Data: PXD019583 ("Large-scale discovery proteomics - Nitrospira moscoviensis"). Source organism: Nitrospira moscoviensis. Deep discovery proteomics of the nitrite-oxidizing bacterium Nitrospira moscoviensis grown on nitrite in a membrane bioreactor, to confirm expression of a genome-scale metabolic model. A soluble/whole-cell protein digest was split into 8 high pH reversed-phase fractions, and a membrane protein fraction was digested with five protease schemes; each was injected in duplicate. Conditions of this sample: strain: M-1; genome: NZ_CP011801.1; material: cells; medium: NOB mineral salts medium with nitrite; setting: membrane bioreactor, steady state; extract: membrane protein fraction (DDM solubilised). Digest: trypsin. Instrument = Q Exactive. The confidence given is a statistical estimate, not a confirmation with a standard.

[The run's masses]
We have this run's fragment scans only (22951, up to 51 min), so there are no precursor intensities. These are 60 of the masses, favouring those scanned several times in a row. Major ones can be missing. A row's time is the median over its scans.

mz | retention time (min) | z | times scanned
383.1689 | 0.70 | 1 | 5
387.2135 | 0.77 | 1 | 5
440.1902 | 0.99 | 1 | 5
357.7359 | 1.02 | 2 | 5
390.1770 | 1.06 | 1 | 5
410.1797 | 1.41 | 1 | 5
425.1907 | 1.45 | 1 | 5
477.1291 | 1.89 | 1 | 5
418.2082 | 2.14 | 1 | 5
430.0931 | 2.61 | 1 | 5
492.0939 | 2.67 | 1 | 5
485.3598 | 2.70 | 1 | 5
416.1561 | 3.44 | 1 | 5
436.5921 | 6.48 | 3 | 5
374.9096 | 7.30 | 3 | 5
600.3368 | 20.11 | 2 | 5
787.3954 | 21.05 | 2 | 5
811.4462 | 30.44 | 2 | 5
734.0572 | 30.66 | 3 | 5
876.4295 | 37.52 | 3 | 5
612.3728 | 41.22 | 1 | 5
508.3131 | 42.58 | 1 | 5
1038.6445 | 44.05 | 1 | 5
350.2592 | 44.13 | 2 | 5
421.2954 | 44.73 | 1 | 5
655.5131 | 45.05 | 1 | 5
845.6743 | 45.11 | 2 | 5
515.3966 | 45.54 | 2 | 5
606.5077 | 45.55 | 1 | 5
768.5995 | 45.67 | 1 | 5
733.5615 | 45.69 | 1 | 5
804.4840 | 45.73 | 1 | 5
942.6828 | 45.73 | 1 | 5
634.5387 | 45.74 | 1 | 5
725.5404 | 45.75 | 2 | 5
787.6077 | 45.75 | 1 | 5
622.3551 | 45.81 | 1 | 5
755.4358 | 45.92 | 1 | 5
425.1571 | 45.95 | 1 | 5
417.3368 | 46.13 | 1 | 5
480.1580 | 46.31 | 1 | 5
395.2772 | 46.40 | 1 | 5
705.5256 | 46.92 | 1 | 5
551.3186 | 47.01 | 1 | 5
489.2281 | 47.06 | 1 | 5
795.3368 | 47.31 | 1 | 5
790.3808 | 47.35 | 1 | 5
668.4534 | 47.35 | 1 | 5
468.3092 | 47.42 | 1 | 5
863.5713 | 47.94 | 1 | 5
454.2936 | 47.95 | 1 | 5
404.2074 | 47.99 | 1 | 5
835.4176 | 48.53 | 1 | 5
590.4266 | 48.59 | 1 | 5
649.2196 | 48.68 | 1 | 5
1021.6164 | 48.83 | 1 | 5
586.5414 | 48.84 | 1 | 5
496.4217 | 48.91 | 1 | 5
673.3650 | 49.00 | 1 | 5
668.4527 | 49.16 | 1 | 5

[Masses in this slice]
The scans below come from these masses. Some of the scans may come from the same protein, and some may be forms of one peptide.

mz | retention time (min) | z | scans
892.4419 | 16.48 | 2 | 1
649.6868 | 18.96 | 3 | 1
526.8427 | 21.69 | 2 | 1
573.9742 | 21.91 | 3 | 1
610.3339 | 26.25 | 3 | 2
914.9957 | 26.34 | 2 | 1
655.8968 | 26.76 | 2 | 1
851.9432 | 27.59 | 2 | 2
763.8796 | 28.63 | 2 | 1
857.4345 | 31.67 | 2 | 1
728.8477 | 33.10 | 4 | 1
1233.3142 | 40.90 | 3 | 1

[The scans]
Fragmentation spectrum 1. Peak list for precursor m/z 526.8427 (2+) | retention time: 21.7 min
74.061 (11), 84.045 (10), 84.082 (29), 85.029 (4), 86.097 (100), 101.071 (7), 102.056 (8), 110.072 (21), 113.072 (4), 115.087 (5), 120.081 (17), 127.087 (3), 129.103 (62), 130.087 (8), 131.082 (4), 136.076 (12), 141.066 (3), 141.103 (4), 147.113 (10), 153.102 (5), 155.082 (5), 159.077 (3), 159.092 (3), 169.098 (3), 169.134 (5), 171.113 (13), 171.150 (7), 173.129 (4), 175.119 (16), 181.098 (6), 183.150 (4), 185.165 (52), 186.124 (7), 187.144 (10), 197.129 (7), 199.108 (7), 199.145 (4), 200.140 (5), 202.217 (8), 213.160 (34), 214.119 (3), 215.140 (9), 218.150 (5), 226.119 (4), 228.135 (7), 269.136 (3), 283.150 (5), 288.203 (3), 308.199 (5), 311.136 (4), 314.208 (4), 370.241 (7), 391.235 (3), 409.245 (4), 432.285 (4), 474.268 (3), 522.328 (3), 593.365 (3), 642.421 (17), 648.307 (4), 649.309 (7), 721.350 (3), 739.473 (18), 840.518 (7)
Peak labels:
y1	147.113
y2	218.150
y4	432.285
y6	642.421
y7	739.473
y7++	370.241
y8	840.518
b2	213.160
b3	314.208
y1-H2O	129.103
y1-NH3	130.087
y2-H2O	200.140
a2	185.165
int TP-CO	171.113
int TP-H2O	181.098
int LT-CO	187.144
int LT-H2O	197.129
int TP	199.108
int LT	215.140
int PPI	308.199
int LTPP	409.245
int PPITI	522.328
int PPITIA	593.365
immonium T	74.061
immonium K-NH3	84.082
immonium L/I	86.097
Call: VLTPPITIAK 99%

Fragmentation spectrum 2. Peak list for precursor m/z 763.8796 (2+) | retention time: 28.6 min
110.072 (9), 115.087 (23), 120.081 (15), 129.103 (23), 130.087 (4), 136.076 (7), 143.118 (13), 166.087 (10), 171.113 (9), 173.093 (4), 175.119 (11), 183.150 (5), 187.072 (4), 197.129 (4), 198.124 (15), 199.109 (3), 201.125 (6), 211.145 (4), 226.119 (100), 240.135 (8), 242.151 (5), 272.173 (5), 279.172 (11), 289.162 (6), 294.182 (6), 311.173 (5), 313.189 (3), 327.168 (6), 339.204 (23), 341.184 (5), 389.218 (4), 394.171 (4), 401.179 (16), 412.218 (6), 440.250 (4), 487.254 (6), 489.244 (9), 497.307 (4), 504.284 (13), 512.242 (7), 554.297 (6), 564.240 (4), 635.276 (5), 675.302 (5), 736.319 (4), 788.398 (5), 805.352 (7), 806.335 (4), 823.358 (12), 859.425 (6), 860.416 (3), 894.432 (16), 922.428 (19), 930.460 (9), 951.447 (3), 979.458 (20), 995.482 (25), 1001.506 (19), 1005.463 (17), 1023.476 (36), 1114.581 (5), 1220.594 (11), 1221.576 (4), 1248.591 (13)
Peak labels:
y1	166.087
y2	279.172
y4	504.284
b3	401.179
b4	564.240
b5	635.276
b6	736.319
b7	823.358
b8	922.428
b9	1023.476
b9++	512.242
b11	1248.591
y3-H2O	389.218
y4-NH3	487.254
b7-H2O	805.352
b7-NH3	806.335
b9-H2O	1005.463
a8	894.432
a9	995.482
a11	1220.594
int TPQ	327.168
int PQL	339.204
int TPQL	440.250
immonium F	120.081
immonium Y	136.076
Call: REDYATSVTPQLF 99%

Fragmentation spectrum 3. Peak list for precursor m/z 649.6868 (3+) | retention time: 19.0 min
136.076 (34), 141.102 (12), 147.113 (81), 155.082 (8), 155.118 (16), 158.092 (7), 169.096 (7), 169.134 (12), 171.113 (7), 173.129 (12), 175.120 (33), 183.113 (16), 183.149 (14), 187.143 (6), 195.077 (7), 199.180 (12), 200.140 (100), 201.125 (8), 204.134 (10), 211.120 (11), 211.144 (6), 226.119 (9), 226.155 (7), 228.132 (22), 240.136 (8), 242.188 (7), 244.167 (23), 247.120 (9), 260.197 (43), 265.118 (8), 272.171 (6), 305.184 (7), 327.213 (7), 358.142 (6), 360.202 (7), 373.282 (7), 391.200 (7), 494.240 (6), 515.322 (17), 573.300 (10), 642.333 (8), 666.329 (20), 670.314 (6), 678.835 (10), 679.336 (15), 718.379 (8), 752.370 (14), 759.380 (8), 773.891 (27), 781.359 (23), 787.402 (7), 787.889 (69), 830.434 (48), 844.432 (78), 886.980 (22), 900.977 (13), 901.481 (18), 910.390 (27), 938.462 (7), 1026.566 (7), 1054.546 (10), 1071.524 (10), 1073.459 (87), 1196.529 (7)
Peak labels:
y1	147.113
y2	260.197
y3	373.282
y3++	187.143
b6	642.333
b10	1071.524
b12++	678.835
b13++	752.370
b14++	787.889
b15++	844.432
b16++	900.977
y2-H2O	242.188
b2-NH3	211.120
b12++ 13C	679.336
b16++ 13C	901.481
Call: ARQQGTTQAEREFALLK 90%

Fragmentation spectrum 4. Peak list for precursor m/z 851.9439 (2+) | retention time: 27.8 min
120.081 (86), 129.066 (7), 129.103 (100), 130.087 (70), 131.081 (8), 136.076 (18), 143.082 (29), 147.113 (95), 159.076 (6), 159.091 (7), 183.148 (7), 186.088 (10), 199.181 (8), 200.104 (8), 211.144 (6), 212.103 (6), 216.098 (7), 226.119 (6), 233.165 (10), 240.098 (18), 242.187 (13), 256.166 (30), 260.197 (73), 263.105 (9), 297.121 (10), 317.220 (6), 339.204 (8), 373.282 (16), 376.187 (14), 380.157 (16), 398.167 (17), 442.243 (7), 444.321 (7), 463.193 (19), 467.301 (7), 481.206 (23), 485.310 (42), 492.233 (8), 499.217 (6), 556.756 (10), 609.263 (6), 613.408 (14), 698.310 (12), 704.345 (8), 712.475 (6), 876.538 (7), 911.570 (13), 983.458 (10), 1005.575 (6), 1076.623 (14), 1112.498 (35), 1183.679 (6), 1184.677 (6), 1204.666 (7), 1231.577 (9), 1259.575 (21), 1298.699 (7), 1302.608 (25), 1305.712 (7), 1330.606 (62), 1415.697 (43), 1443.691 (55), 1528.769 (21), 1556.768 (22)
Against scan 3, this peptide measures about 244.17 Da lighter. Shared peaks include scan 3's y1, y2 and y3. Shifted by that mass, divided by the ion's charge: that scan's b6 to 398.167 (b4 here), b12++ to 556.756 (b10++ here).
Peak labels:
y1	147.113
y2	260.197
y3	373.282
y4	444.321
y7	876.538
y8	1005.575
y9	1076.623
y10	1204.666
y11	1305.712
b2	240.098
b3	297.121
b4	398.167
b5	499.217
b7	698.310
b9	983.458
b9++	492.233
b10	1112.498
b10++	556.756
b11	1259.575
b12	1330.606
b13	1443.691
b14	1556.768
y1-H2O	129.103
y1-NH3	130.087
y2-H2O	242.187
b4-H2O	380.157
b5-H2O	481.206
b6-H2O	609.263
a2	212.103
a11	1231.577
a12	1302.608
a13	1415.697
int GT-CO	131.081
int GT	159.076
int QG	186.088
int QA	200.104
immonium F	120.081
Call: (-17.03)-QQGTTQAEREFALLK 99%

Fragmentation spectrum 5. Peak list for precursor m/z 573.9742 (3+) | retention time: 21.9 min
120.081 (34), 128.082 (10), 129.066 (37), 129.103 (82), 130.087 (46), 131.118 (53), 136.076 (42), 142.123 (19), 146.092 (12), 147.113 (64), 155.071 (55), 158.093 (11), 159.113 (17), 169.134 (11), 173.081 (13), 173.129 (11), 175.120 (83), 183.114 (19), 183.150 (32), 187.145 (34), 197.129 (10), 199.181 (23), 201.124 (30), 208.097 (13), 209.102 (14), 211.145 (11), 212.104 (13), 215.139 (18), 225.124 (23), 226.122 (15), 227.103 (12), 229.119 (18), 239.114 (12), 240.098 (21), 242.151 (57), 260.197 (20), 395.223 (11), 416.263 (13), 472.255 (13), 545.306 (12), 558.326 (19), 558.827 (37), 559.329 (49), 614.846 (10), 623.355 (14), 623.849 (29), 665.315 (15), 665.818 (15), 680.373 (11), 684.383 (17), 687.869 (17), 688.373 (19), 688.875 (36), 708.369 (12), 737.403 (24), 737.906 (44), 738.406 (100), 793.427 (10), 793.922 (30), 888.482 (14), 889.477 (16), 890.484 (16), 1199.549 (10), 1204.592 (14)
Compared with scan 3, this peptide measures about 227.14 Da lighter. Shared peaks include scan 3's y1, y2 and y3++.
Peak labels:
y1	147.113
y2	260.197
y3++	187.145
y1-H2O	129.103
y1-NH3	130.087
b2-H2O	239.114
b2-NH3	240.098
b12-H2O++	665.315
b12-NH3++	665.818
immonium F	120.081
Call: QQGTTQAEREFALLK 60%

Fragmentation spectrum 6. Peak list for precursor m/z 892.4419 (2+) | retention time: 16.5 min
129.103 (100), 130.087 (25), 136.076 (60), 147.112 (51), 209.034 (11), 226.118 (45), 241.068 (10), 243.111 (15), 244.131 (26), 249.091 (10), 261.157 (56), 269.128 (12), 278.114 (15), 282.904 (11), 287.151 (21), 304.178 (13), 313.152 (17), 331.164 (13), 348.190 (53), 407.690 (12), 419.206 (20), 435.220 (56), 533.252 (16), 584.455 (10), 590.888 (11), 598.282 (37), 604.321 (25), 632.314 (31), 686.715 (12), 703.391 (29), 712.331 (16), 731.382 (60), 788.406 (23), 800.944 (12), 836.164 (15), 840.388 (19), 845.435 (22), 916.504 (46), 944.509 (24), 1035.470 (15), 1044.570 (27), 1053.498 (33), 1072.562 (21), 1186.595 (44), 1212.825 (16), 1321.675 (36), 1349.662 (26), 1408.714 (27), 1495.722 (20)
Peak labels:
y1	147.112
y2	261.157
y3	348.190
y4	435.220
y5	598.282
y6	712.331
y8	840.388
y11	1053.498
b2	304.178
b3	419.206
b4	533.252
b5	632.314
b6	731.382
b7	788.406
b8	845.435
b9	944.509
b11	1072.562
b12	1186.595
b13	1349.662
y1-H2O	129.103
y1-NH3	130.087
y2-NH3	244.131
y3-NH3	331.164
y11-H2O	1035.470
b2-NH3	287.151
a5	604.321
a6	703.391
a9	916.504
a13	1321.675
int GAN	243.111
int NY	278.114
immonium Y	136.076
Call: FRDNVVGGVGANYSSNK 99%

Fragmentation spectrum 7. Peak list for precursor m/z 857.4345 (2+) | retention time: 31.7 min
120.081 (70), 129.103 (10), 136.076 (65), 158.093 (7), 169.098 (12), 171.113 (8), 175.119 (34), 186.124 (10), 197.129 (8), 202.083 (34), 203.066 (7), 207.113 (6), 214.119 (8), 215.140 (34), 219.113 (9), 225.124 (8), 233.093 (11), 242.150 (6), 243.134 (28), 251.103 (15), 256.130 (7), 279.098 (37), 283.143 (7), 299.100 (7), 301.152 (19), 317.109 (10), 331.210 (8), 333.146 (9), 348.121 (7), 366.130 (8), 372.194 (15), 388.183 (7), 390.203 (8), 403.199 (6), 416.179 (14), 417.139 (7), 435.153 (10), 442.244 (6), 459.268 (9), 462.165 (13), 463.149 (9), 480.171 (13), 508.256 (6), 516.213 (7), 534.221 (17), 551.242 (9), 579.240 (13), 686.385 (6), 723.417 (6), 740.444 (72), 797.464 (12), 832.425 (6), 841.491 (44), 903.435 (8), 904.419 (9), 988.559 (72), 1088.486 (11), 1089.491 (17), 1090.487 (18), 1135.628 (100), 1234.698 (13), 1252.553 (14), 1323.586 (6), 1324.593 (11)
Peak labels:
y1	175.119
y3	331.210
y4	459.268
y7	740.444
y8	841.491
y9	988.559
y10	1135.628
y11	1234.698
b2	279.098
b3	366.130
b4	480.171
b5	579.240
y1-NH3	158.093
y4-NH3	442.244
y7-NH3	723.417
b3-H2O	348.121
b4-H2O	462.165
b4-NH3	463.149
a2	251.103
int PA	169.098
int NV-CO	186.124
int SN	202.083
int DS	203.066
int NV	214.119
int IQ	242.150
int SNV-H2O	283.143
int DSN-H2O	299.100
int SNV	301.152
int DSN	317.109
int DSNV	416.179
int NVFF	508.256
immonium F	120.081
immonium Y	136.076
Call: YDSNVFFTPAIQGVR 99%

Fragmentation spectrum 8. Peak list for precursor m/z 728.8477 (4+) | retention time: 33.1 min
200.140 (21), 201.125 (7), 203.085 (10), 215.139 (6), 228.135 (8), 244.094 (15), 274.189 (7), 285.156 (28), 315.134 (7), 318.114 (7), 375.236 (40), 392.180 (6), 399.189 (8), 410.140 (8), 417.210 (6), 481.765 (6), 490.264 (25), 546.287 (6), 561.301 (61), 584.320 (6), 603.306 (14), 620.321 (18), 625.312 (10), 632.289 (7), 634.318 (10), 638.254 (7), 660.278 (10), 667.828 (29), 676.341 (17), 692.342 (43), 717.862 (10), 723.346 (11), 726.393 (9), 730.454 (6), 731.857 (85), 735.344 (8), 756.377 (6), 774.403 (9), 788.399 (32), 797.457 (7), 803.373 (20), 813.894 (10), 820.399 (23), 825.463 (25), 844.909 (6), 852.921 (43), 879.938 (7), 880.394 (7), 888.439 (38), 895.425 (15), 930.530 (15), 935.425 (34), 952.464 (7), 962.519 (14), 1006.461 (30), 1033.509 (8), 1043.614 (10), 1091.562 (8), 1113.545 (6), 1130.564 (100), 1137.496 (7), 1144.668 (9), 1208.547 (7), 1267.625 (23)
Peak labels:
y2	274.189
y3	375.236
y4	490.264
y5	561.301
y6	692.342
y7	820.399
y8	935.425
y9	1006.461
y10	1137.496
y11	1208.547
b5	584.320
b7	726.393
b8	825.463
b9	962.519
b9++	481.765
b10	1091.562
b10++	546.287
b11++	603.306
b12++	667.828
b13++	731.857
b14++	788.399
b15++	852.921
b16++	888.439
b24+++	880.394
y7-NH3	803.373
b13-NH3++	723.346
int TV	201.125
int AM	203.085
int EN	244.094
int ADQ	315.134
int MAD	318.114
Call: ANRIEAAVHENEQIEAMADQMADTVR 99%
Probably mixed in: VANLYDMIHPNALDNMTVR, charge 3, m/z 729.70; its peaks: b3 285.156, y5 620.321, y6 735.344, y9 1033.509, y10 1130.564, y11 1267.625

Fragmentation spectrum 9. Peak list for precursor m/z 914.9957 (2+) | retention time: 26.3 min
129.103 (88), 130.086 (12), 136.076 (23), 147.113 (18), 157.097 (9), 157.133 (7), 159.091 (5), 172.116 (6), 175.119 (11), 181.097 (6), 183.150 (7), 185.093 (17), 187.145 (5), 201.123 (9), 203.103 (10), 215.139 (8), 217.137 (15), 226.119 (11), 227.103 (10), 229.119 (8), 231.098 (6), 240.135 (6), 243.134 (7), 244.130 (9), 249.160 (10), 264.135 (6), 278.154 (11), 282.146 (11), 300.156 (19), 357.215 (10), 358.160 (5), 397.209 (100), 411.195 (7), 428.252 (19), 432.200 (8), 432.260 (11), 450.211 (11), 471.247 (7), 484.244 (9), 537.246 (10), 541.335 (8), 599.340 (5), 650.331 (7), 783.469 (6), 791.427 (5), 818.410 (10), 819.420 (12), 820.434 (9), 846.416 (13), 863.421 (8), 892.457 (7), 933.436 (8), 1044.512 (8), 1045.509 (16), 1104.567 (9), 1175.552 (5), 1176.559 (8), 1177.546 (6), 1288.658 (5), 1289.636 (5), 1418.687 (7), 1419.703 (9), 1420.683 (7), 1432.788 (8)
Peak labels:
y2	203.103
y3	300.156
y4	397.209
y5	484.244
y9	846.416
y10	933.436
y13	1288.658
b4	428.252
b5	541.335
b7	783.469
b14	1432.788
y2-H2O	185.093
y3-H2O	282.146
a2	157.133
int PAG	226.119
int LKD	357.215
int DLE	358.160
int PAGHS	450.211
int DLEI	471.247
Call: ALKDLEILSPAGHSPPSP 99%

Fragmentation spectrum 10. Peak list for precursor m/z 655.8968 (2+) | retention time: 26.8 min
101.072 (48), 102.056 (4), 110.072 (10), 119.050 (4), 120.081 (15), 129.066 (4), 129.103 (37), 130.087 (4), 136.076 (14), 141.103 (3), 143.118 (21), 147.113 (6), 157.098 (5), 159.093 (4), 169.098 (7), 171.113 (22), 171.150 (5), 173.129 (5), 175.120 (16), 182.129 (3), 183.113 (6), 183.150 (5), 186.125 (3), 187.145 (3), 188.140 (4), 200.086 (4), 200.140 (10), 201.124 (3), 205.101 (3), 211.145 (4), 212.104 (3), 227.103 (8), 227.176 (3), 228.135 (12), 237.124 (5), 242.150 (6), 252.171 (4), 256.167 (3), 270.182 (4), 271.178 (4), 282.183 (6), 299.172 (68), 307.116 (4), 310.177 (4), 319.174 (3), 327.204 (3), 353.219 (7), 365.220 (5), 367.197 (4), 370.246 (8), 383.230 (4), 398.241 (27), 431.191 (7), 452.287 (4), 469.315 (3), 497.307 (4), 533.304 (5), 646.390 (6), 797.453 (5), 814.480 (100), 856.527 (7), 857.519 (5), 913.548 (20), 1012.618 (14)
Peak labels:
y1	175.120
y3	319.174
y5	533.304
y6	646.390
y8	814.480
y9	913.548
y10	1012.618
b2	171.113
b3	299.172
b4	398.241
b5	497.307
y8-NH3	797.453
a2	143.118
a3	271.178
a4	370.246
a5	469.315
int PA-CO	141.103
int PA	169.098
int IS-CO	173.129
int IS-H2O	183.113
int QV-CO	200.140
int IS	201.124
int QV	228.135
int LQ	242.150
int PAI	282.183
int QVV	327.204
int PAIT	383.230
immonium Q	101.072
Call: GLQVVPAITISGR 99%

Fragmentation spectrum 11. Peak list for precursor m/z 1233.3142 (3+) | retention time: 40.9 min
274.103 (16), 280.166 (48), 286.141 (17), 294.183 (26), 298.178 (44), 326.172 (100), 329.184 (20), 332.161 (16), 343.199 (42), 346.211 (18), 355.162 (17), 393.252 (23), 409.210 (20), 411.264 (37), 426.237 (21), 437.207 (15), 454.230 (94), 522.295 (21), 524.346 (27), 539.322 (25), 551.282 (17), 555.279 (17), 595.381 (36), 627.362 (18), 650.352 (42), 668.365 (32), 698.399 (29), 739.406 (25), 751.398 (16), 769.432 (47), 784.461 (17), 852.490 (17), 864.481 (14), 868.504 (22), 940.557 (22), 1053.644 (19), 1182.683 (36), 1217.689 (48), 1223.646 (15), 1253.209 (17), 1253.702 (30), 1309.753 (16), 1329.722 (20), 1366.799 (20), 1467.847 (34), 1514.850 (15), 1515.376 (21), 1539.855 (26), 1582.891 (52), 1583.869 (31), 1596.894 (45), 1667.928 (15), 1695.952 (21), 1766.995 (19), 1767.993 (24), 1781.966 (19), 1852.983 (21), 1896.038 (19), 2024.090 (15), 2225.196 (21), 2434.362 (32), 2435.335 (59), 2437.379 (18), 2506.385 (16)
Peak labels:
y5	627.362
y6	698.399
y7	769.432
y8	868.504
y12	1329.722
y14	1539.855
y15	1596.894
y16	1667.928
y17	1781.966
y18	1852.983
y23++	1223.646
b3	286.141
y8-NH3++	426.237
y10-H2O++	539.322
b4-H2O	355.162
b5-H2O	454.230
b6-H2O	555.279
b7-H2O	668.365
int PSF	332.161
int VAAT	343.199
Call: GLDSVTLTYSGGVYPSFVANAGPIFSNLVAATLTHR with an M+2 precursor 90%

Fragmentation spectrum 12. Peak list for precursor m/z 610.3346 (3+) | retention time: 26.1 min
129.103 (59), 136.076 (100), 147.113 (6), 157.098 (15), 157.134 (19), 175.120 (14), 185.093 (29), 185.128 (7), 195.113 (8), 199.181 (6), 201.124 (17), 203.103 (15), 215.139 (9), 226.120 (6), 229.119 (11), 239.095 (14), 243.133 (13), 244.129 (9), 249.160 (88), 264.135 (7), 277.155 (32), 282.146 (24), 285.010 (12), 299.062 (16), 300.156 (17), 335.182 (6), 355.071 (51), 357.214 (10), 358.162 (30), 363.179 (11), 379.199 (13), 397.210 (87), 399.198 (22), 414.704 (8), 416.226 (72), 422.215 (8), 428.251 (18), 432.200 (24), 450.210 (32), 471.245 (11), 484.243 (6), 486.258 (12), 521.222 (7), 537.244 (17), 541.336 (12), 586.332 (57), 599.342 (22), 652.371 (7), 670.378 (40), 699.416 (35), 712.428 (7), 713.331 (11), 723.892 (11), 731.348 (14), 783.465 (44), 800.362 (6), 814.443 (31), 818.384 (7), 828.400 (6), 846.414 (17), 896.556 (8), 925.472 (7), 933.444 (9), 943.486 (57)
Same neutral mass as scan 9, at another charge and at about the same time. Shared peaks include that scan's b5, b7, y2, y3, y4, y5, y9 and y10.
Peak labels:
y2	203.103
y3	300.156
y4	397.210
y5	484.243
y9	846.414
y10	933.444
b2	185.128
b4	428.251
b5	541.336
b6	670.378
b7	783.465
b8	896.556
y2-H2O	185.093
y3-H2O	282.146
y4-H2O	379.199
y8-H2O	731.348
y9-H2O	828.400
y9-H2O++	414.704
b6-H2O	652.371
a2	157.134
int PAG	226.120
int LKD	357.214
int DLE	358.162
int PAGH	363.179
int PAGHS	450.210
int DLEI	471.245
int KDLE	486.258
Call: ALKDLEILSPAGHSPPSP 99%
Probably mixed in: YLEDLGIPGSR, charge 2, m/z 610.32; its peaks: y1 175.120, b2 277.155, y4 416.226, b4 521.222, y6 586.332, y7 699.416, y8 814.443, y9 943.486

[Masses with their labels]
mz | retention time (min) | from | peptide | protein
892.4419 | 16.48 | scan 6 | FRDNVVGGVGANYSSNK | Porin (A0A0K2GFS7)
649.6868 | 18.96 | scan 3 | ARQQGTTQAEREFALLK | Tetratricopeptide repeat protein (A0A0K2GGZ1)
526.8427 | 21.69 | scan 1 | VLTPPITIAK | Uncharacterized protein (A0A0K2GDA5)
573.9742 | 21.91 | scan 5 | QQGTTQAEREFALLK (uncertain) | Tetratricopeptide repeat protein (A0A0K2GGZ1), if the peptide is right
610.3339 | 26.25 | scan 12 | ALKDLEILSPAGHSPPSP | Tetratricopeptide repeat protein (A0A0K2GGZ1)
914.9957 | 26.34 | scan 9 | ALKDLEILSPAGHSPPSP | Tetratricopeptide repeat protein (A0A0K2GGZ1)
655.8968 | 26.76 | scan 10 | GLQVVPAITISGR | Porin (A0A0K2GFS7)
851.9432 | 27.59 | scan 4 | (-17.03)-QQGTTQAEREFALLK | Tetratricopeptide repeat protein (A0A0K2GGZ1)
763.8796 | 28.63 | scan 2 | REDYATSVTPQLF | Porin (A0A0K2GFS7)
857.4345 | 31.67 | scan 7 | YDSNVFFTPAIQGVR | Porin (A0A0K2GFS7)
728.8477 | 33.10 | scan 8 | ANRIEAAVHENEQIEAMADQMADTVR | Tetratricopeptide repeat protein (A0A0K2GGZ1)
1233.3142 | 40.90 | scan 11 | GLDSVTLTYSGGVYPSFVANAGPIFSNLVAATLTHR with an M+2 precursor | Porin (A0A0K2GFS7)

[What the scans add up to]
- Scans 2, 6, 7, 10 and 11: 5 peptides of Porin (NITMOv2_3414, A0A0K2GFS7). These scans cover residues 91-131 and 371-423 of its 491 residues.
- Scans 3, 4, 8, 9 and 12: 4 peptides of Tetratricopeptide repeat protein (NITMOv2_3816, A0A0K2GGZ1). These scans cover residues 47-72, 75-91 and 143-160 of its 160 residues. Scan 5 may belong here too.